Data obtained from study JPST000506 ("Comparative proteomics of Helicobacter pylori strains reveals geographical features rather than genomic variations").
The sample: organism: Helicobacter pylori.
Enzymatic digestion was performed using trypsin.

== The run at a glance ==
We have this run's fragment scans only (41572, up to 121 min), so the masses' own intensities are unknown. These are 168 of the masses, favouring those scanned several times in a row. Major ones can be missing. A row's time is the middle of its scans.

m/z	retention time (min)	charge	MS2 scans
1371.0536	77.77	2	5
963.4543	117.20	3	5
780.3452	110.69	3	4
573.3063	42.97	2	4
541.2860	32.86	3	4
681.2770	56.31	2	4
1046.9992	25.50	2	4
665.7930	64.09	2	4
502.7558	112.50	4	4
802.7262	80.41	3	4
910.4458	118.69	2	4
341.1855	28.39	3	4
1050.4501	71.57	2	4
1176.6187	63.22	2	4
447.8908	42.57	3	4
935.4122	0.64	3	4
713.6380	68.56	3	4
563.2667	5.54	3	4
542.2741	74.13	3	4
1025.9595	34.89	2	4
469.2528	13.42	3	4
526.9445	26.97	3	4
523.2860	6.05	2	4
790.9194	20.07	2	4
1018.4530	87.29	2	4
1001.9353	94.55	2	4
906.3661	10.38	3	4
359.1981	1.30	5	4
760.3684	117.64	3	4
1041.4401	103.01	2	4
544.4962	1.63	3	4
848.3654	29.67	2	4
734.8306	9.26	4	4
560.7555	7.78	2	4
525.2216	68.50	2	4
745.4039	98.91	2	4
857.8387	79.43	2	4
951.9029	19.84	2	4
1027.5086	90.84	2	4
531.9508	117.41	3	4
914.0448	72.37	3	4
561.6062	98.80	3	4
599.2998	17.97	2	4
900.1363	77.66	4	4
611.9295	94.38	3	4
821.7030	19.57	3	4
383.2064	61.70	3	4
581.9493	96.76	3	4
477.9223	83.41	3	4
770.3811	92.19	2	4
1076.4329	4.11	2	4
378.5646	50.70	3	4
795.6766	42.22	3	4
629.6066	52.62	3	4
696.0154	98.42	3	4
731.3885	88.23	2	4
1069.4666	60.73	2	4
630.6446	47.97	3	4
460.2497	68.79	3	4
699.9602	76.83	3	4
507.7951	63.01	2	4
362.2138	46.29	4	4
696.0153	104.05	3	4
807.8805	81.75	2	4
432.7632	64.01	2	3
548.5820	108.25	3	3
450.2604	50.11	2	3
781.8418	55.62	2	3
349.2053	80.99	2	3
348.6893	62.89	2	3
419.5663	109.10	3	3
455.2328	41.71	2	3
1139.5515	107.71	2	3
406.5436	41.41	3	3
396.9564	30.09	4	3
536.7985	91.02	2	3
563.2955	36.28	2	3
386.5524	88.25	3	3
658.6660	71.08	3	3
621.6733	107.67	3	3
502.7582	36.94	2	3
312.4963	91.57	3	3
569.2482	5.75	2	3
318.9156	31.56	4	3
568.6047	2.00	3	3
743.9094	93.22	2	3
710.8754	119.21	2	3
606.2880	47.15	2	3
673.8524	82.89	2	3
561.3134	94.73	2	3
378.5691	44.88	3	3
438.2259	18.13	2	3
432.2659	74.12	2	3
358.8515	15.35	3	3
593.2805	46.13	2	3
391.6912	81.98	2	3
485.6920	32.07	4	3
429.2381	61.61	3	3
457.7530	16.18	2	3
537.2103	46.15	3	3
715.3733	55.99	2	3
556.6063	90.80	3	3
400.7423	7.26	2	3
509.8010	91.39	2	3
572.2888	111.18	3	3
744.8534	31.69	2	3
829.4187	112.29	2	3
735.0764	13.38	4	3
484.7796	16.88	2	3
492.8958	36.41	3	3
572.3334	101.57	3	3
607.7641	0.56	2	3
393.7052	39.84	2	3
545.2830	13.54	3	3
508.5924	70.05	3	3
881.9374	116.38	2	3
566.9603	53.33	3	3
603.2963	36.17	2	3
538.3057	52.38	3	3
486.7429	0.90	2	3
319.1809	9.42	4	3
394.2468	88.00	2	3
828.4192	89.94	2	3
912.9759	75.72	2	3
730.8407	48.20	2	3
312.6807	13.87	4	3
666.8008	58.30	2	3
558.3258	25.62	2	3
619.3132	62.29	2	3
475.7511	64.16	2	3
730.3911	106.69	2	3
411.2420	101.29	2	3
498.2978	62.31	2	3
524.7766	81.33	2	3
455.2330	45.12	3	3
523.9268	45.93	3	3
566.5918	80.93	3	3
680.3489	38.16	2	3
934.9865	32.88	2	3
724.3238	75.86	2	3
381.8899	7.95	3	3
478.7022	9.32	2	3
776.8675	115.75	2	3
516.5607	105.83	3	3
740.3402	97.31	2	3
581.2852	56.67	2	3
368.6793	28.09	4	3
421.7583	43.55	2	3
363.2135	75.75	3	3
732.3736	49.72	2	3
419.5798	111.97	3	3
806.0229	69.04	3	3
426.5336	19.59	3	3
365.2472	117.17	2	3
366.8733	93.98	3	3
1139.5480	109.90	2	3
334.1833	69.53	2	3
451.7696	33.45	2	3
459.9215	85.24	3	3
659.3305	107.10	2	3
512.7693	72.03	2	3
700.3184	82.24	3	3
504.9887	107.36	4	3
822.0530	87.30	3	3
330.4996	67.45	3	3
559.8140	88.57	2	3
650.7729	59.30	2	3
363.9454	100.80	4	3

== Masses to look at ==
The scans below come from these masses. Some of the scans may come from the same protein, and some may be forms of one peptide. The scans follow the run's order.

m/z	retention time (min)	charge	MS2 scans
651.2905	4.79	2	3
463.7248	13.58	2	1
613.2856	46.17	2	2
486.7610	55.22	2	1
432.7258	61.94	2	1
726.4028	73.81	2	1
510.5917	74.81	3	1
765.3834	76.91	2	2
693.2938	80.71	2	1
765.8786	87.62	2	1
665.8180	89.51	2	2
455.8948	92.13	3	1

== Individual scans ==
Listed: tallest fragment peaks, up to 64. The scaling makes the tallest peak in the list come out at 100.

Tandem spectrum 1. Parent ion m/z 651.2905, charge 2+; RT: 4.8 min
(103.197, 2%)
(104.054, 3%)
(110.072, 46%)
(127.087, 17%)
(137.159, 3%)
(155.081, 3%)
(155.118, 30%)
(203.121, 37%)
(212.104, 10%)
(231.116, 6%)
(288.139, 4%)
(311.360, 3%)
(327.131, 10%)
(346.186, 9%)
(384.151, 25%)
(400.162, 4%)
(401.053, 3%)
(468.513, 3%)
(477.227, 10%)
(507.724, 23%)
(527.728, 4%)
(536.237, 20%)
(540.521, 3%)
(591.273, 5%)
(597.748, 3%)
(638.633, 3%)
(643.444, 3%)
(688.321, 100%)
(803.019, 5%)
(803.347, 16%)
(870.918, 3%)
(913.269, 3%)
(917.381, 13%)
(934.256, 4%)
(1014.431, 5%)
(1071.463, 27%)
Matched peaks: 346.186: y3 | 477.227: y4 | 591.273: y5 | 688.321: y6 | 803.347: y7 | 917.381: y8 | 1014.431: y9 | 507.724: y9 2+ | 1071.463: y10 | 536.237: y10 2+ | 231.116: b2 | 288.139: b3 | 527.728: y10-NH3 2+ | 203.121: a2 | 127.087: internal GP-CO | 155.081: internal GP | 212.104: internal PN | 327.131: internal PND | 384.151: internal GPND | 104.054: Imm-M
Best match: VMGPNDPNMNGR
Confidence: almost certain

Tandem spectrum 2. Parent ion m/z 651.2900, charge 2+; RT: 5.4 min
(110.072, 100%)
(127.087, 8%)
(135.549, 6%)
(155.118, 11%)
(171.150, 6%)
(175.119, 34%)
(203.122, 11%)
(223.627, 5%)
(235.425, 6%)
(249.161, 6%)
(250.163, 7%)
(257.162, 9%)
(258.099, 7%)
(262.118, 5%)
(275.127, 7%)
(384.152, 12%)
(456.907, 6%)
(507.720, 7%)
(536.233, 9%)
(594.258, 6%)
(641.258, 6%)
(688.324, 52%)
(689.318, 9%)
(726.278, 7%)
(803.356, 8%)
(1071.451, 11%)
Same precursor as scan 1. Shared peaks include that scan's y6, y7, y9 2+, y10 and y10 2+.
Matched peaks: 175.119: y1 | 688.324: y6 | 803.356: y7 | 507.720: y9 2+ | 1071.451: y10 | 536.233: y10 2+ | 203.122: a2 | 384.152: internal GPND
Best match: VMGPNDPNMNGR
Confidence: highly likely

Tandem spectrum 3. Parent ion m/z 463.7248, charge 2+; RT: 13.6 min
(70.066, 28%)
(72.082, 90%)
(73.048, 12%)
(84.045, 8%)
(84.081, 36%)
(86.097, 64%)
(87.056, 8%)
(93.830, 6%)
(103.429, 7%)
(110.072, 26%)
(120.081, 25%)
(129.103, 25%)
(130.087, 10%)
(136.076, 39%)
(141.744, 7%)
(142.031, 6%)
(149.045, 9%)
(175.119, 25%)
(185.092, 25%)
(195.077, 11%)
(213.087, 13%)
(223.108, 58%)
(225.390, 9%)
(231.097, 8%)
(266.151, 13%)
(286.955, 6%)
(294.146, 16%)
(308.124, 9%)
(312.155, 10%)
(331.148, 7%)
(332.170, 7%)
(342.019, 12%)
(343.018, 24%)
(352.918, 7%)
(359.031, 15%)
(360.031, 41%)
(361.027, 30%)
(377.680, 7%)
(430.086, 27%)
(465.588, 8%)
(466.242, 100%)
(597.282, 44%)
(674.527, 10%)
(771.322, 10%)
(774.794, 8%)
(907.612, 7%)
Matched peaks: 175.119: y1 | 466.242: y4 | 597.282: y5 | 231.097: b2 | 213.087: b2-H2O | 312.155: b3-H2O | 72.082: Imm-V | 84.045: Imm-E-H2O | 136.076: Imm-Y
Best match: ETVMGAYR
Confidence: highly likely

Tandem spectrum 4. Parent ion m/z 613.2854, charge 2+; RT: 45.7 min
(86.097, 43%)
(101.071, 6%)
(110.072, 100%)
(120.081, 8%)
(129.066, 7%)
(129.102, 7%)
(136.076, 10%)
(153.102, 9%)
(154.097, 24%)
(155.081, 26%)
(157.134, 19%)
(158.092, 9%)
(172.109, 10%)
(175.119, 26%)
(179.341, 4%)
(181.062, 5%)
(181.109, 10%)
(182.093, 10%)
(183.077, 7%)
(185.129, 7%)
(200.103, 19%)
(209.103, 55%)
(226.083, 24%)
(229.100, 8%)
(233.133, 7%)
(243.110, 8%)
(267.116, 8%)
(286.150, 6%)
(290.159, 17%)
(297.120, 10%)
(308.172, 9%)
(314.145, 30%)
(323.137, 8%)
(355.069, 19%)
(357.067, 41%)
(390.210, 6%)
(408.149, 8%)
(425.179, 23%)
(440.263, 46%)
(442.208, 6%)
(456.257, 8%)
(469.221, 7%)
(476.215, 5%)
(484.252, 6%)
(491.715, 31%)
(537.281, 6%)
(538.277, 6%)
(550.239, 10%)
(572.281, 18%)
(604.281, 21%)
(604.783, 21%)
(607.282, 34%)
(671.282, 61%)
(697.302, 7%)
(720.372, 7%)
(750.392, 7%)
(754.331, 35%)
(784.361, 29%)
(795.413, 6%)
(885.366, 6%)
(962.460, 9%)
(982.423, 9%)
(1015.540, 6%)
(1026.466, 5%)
Matched peaks: 175.119: y1 | 469.221: y3 | 671.282: y5 | 784.361: y6 | 1026.466: y8 | 200.103: b2 | 314.145: b3 | 442.208: b4 | 158.092: y1-NH3 | 607.282: y5-CH4SO | 720.372: y6-CH4SO | 182.093: b2-H2O | 183.077: b2-NH3 | 297.120: b3-NH3 | 425.179: b4-NH3 | 537.281: b5-H2O | 101.071: a1 | 172.109: a2 | 286.150: a3 | 604.281: p-H2O 2+ | 86.097: Imm-L/I | 120.081: Imm-F | 604.783: p-H2O 2+ iso1
Best match: QANQISDM(ox)FR
Confidence: almost certain

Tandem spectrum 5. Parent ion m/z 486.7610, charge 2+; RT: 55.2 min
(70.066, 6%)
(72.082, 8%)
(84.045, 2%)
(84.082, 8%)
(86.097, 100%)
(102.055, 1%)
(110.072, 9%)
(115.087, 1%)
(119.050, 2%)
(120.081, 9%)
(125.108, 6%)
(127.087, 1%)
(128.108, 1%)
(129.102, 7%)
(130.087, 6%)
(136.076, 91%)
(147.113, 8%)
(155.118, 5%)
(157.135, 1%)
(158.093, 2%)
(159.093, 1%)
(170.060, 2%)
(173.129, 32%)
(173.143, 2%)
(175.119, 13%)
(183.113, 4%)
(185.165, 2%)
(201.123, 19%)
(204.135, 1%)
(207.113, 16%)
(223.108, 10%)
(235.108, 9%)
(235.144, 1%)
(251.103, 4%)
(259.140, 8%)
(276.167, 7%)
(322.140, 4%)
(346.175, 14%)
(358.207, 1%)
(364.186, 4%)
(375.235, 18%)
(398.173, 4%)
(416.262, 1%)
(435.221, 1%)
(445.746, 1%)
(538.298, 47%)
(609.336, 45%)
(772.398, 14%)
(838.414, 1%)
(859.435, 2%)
Matched peaks: 175.119: y1 | 276.167: y2 | 375.235: y3 | 538.298: y4 | 609.336: y5 | 772.398: y6 | 859.435: y7 | 201.123: b2 | 364.186: b3 | 435.221: b4 | 158.093: y1-NH3 | 259.140: y2-NH3 | 358.207: y3-NH3 | 183.113: b2-H2O | 346.175: b3-H2O | 173.129: a2 | 207.113: internal YA-CO | 223.108: internal SY-CO | 235.108: internal YA | 251.103: internal SY | 322.140: internal SYA | 398.173: internal YAY | 72.082: Imm-V | 86.097: Imm-L/I | 136.076: Imm-Y
Best match: LSYAYVTR
Confidence: almost certain

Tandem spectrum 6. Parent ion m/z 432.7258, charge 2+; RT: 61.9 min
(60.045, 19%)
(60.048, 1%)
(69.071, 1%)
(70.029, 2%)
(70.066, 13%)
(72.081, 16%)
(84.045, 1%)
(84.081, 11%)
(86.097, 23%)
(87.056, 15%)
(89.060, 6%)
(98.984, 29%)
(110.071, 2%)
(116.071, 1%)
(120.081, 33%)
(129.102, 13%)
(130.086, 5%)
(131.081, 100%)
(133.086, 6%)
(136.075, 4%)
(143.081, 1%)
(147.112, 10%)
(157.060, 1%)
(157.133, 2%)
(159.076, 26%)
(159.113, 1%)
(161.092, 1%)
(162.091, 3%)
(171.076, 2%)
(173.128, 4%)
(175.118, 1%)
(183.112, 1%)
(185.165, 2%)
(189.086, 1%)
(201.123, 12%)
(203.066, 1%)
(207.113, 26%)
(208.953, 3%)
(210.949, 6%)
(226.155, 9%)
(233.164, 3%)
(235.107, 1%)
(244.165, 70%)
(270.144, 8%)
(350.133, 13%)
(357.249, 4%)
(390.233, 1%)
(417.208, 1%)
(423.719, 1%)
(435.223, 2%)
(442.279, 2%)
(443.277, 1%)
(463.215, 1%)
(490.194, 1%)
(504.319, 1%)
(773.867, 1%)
Matched peaks: 147.112: y1 | 244.165: y2 | 357.249: y3 | 504.319: y4 | 159.076: b2 | 129.102: y1-H2O | 130.086: y1-NH3 | 226.155: y2-H2O | 490.194: b5-H2O | 60.045: a1 | 131.081: a2 | 423.719: p-H2O 2+ | 203.066: internal SD | 350.133: internal SDF | 463.215: internal SDFI | 70.066: Imm-P | 84.081: Imm-K-NH3 | 86.097: Imm-L/I | 120.081: Imm-F
Best match: SASDFIPK
Confidence: almost certain

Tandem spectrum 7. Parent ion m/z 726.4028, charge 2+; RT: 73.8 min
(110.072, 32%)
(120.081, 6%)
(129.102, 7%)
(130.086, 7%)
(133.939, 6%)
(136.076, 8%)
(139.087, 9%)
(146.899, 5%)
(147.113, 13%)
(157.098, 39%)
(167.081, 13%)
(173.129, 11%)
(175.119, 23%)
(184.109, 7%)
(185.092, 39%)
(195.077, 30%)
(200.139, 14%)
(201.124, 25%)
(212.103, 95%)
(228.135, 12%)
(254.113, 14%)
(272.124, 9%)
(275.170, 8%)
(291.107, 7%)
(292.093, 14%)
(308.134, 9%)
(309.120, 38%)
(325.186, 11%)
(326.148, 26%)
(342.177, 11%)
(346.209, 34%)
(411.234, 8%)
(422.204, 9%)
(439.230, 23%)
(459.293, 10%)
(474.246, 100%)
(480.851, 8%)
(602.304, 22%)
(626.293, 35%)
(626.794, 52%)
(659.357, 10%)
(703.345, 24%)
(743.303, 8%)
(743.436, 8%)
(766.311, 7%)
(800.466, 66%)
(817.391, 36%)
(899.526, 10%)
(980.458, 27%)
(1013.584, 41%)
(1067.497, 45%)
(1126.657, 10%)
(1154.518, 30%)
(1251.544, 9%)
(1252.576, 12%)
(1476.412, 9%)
Matched peaks: 147.113: y1 | 275.170: y2 | 346.209: y3 | 459.293: y4 | 743.436: y8 | 800.466: y9 | 899.526: y10 | 1013.584: y11 | 1126.657: y12 | 212.103: b2 | 326.148: b3 | 439.230: b4 | 129.102: y1-H2O | 130.086: y1-NH3 | 195.077: b2-NH3 | 308.134: b3-H2O | 309.120: b3-NH3 | 422.204: b4-NH3 | 184.109: a2 | 411.234: a4 | 228.135: internal GAV | 325.186: internal PNI | 342.177: internal NIN
Best match: NPNINVGGGAVIAQK
Confidence: almost certain

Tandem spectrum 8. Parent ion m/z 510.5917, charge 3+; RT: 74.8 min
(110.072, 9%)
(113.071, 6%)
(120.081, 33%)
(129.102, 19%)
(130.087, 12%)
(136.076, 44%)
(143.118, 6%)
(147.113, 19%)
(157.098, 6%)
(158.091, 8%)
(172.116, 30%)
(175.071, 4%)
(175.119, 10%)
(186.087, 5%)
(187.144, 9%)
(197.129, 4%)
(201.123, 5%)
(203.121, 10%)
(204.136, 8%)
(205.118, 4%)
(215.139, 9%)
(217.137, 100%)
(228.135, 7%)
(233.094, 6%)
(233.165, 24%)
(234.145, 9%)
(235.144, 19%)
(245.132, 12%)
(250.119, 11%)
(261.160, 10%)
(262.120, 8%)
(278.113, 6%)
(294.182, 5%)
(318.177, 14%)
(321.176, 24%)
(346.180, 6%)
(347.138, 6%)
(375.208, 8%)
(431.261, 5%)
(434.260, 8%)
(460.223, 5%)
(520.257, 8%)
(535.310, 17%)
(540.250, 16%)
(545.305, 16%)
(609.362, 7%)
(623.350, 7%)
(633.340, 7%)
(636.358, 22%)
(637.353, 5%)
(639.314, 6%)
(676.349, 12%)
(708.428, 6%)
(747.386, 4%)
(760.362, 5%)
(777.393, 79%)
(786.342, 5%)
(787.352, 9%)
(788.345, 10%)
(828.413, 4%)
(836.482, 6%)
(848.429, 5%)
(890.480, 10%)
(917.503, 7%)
Matched peaks: 147.113: y1 | 234.145: y2 | 321.176: y3 | 434.260: y4 | 535.310: y5 | 636.358: y6 | 261.160: b2 | 375.208: b3 | 129.102: y1-H2O | 130.087: y1-NH3 | 747.386: y7-NH3 | 520.257: b4-H2O | 233.165: a2 | 120.081: Imm-F | 136.076: Imm-Y
Best match: IFNYNNQTTISSK
Confidence: almost certain
Further peaks fit a co-eluting peptide: MITMNINGK, charge 2, m/z 511.26; its peaks: 204.136: y2 | 245.132: b2 | 318.177: y3 | 346.180: b3 | 431.261: y4 | 545.305: y5 | 676.349: y6 | 777.393: y7 | 890.480: y8

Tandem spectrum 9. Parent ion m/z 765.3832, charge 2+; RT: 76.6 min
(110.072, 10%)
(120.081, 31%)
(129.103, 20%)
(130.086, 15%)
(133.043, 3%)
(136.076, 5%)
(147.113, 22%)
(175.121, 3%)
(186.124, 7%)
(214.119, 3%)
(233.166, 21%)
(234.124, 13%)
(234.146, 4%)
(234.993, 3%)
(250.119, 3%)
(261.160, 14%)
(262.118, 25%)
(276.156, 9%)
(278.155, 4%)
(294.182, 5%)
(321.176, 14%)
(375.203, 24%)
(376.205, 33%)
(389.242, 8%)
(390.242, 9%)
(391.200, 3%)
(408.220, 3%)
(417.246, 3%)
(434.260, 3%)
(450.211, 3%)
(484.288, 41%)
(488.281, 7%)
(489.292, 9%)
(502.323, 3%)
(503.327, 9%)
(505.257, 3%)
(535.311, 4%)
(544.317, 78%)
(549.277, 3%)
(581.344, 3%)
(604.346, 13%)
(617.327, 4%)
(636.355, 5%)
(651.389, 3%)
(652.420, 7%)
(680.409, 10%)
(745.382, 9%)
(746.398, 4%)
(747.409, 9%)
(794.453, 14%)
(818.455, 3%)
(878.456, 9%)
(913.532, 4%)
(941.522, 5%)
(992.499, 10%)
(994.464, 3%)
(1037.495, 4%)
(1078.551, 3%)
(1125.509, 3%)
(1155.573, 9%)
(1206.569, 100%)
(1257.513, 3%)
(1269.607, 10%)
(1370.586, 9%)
Same neutral mass as scan 8, at another charge, but 2 min later. Recurring here: that scan's b2, b3, y1, y2, y3, y4, y5 and y6.
Matched peaks: 147.113: y1 | 234.146: y2 | 321.176: y3 | 434.260: y4 | 535.311: y5 | 636.355: y6 | 878.456: y8 | 992.499: y9 | 1155.573: y10 | 1269.607: y11 | 261.160: b2 | 375.203: b3 | 129.103: y1-H2O | 130.086: y1-NH3 | 746.398: y7-H2O | 233.166: a2 | 120.081: Imm-F | 136.076: Imm-Y
Best match: IFNYNNQTTISSK
Confidence: almost certain

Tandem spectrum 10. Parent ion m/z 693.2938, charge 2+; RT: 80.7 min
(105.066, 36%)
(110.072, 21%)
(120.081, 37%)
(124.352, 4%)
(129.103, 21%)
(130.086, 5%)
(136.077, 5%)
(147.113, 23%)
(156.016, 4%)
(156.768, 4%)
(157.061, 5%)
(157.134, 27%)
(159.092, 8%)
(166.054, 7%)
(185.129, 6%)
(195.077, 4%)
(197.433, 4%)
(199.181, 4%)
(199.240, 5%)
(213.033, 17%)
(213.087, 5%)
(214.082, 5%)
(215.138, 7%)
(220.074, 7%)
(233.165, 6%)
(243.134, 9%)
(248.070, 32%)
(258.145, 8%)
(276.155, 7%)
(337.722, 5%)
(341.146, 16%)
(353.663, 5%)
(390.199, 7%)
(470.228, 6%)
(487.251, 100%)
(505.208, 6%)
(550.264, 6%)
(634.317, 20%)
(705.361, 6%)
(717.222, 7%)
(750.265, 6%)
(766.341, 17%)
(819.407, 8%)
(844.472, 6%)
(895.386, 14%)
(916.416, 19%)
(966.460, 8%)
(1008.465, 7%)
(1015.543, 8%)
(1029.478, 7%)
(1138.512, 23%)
Matched peaks: 147.113: y1 | 276.155: y2 | 390.199: y3 | 487.251: y4 | 634.317: y5 | 705.361: y6 | 819.407: y7 | 966.460: y8 | 1138.512: y10 | 248.070: b2 | 129.103: y1-H2O | 130.086: y1-NH3 | 258.145: y2-H2O | 470.228: y4-NH3 | 220.074: a2 | 341.146: internal PNE | 120.081: Imm-F
Best match: SC(cam)GDFNAFPNEK
Confidence: almost certain

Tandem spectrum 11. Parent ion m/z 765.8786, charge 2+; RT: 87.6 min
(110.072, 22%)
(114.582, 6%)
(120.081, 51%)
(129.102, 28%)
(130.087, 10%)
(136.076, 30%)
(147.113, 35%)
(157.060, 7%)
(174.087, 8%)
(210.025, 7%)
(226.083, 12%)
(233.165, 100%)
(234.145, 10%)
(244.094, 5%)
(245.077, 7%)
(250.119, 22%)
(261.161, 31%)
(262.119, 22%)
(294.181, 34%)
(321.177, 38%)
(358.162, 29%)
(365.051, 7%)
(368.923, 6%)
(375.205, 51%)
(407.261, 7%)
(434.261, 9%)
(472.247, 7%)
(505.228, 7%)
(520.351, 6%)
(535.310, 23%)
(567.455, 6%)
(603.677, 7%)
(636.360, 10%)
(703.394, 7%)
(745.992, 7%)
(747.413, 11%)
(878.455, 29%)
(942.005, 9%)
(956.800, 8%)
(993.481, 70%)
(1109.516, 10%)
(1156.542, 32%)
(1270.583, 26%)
Compared with scan 8, the neutral mass is about 0.99 Da heavier. Shared peaks include scan 8's b2, b3, y1, y2, y3, y4, y5 and y6.
Matched peaks: 147.113: y1 | 234.145: y2 | 321.177: y3 | 434.261: y4 | 535.310: y5 | 636.360: y6 | 878.455: y8 | 993.481: y9 | 1156.542: y10 | 1270.583: y11 | 261.161: b2 | 375.205: b3 | 129.102: y1-H2O | 130.087: y1-NH3 | 233.165: a2 | 262.119: internal FN | 120.081: Imm-F | 136.076: Imm-Y
Best match: IFNYN(deam)NQTTISSK
Confidence: highly likely

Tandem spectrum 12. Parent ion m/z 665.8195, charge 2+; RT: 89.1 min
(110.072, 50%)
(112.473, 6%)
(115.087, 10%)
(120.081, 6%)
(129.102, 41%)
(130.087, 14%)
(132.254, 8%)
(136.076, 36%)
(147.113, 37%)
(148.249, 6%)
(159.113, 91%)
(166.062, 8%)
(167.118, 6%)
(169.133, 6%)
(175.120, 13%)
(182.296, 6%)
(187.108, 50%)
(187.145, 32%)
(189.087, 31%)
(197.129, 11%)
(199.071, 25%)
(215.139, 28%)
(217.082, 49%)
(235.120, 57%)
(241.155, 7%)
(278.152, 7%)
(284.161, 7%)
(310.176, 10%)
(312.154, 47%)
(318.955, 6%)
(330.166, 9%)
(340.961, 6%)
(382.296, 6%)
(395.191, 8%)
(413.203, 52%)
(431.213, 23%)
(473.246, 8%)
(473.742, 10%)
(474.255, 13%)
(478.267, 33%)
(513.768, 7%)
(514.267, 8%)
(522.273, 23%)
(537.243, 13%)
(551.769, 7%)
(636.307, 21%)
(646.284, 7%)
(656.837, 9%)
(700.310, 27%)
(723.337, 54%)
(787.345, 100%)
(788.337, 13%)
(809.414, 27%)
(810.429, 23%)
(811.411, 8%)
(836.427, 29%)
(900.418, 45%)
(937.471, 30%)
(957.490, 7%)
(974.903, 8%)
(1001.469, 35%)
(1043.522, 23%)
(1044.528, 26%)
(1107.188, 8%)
Matched peaks: 175.120: y1 | 537.243: y4 | 700.310: y5 | 787.345: y6 | 900.418: y7 | 1001.469: y8 | 217.082: b2 | 330.166: b3 | 431.213: b4 | 473.246: y4-CH4SO | 636.307: y5-CH4SO | 723.337: y6-CH4SO | 836.427: y7-CH4SO | 937.471: y8-CH4SO | 199.071: b2-H2O | 312.154: b3-H2O | 413.203: b4-H2O | 189.087: a2 | 136.076: Imm-Y
Best match: DTLTLSYNM(ox)TR
Confidence: almost certain

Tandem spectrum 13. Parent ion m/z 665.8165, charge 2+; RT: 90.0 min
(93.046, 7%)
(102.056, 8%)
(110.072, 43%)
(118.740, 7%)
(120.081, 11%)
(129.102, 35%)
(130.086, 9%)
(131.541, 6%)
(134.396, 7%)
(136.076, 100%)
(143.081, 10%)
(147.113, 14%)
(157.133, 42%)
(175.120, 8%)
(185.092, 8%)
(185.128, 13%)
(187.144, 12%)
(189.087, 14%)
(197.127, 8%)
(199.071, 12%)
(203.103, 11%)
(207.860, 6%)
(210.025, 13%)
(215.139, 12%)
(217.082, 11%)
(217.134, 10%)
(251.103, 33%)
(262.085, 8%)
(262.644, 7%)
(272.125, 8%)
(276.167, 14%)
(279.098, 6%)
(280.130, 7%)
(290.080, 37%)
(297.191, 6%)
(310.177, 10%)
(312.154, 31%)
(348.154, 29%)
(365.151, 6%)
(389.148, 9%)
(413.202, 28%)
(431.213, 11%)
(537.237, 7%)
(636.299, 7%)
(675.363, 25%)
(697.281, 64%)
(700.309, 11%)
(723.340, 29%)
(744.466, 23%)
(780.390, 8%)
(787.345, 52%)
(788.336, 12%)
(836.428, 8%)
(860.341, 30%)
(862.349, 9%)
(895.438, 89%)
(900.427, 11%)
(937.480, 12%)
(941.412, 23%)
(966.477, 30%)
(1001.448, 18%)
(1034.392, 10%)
The same precursor as scan 12. Shared peaks include scan 12's b2, b4, y1, y5, y6 and y7.
Matched peaks: 175.120: y1 | 276.167: y2 | 700.309: y5 | 787.345: y6 | 900.427: y7 | 217.082: b2 | 431.213: b4 | 723.340: y6-CH4SO | 836.428: y7-CH4SO | 937.480: y8-CH4SO | 199.071: b2-H2O | 312.154: b3-H2O | 413.202: b4-H2O | 189.087: a2 | 136.076: Imm-Y
Best match: DTLTLSYNM(ox)TR
Confidence: almost certain

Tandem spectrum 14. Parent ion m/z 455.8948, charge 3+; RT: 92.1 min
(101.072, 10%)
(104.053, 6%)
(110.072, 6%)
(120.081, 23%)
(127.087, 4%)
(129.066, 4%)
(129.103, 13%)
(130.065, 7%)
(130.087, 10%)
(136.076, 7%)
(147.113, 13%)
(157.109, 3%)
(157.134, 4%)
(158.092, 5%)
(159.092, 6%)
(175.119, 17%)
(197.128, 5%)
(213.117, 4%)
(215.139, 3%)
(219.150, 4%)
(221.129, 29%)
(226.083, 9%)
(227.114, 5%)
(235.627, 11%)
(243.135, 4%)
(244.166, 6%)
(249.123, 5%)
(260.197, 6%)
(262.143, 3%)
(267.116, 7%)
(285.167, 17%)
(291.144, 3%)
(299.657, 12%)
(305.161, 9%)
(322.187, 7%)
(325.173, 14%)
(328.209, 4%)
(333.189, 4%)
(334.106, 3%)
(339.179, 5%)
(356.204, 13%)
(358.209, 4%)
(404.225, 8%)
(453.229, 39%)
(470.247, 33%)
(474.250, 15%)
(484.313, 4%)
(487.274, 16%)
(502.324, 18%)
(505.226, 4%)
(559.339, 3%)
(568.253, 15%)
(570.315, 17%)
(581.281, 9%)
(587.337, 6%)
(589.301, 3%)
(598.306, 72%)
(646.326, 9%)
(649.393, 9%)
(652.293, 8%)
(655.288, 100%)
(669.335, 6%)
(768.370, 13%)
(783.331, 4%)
Matched peaks: 175.119: y1 | 322.187: y2 | 453.229: y3 | 568.253: y4 | 655.288: y5 | 768.370: y6 | 285.167: b2 | 356.204: b3 | 470.247: b4 | 235.627: b4 2+ | 598.306: b5 | 299.657: b5 2+ | 157.109: y1-H2O | 158.092: y1-NH3 | 305.161: y2-NH3 | 339.179: b3-NH3 | 581.281: b5-NH3 | 291.144: b5-NH3 2+ | 328.209: a3 | 570.315: a5 | 334.106: internal SDM | 101.072: Imm-Q | 104.053: Imm-M | 120.081: Imm-F
Best match: RQANQISDMFR
Confidence: almost certain

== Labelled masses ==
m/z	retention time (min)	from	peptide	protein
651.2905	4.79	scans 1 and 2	VMGPNDPNMNGR	a variant or close relative of TonB-dependent receptor (A0A1Q9JC68)
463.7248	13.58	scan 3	ETVMGAYR	TonB-dependent receptor (A0A1Q9JC68)
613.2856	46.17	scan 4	QANQISDM(ox)FR	TonB-dependent receptor (A0A1Q9JC68)
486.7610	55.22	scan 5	LSYAYVTR	TonB-dependent receptor (A0A1Q9JC68)
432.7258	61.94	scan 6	SASDFIPK	TonB-dependent receptor (A0A1Q9JC68)
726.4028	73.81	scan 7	NPNINVGGGAVIAQK	TonB-dependent receptor (A0A1Q9JC68)
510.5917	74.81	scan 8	IFNYNNQTTISSK	TonB-dependent receptor (A0A1Q9JC68)
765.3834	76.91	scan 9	IFNYNNQTTISSK	TonB-dependent receptor (A0A1Q9JC68)
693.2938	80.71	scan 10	SC(cam)GDFNAFPNEK	TonB-dependent receptor (A0A1Q9JC68)
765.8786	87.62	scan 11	IFNYN(deam)NQTTISSK	TonB-dependent receptor (A0A1Q9JC68)
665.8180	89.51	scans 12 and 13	DTLTLSYNM(ox)TR	TonB-dependent receptor (A0A1Q9JC68)
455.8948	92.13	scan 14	RQANQISDMFR	TonB-dependent receptor (A0A1Q9JC68)

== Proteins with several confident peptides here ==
- Scans 1, 2, 3, 4, 5, 6, 7, 8, 9, 10, 11, 12, 13 and 14: 10 peptides of TonB-dependent receptor (BIZ48_06480, A0A1Q9JC68) or of its close relatives.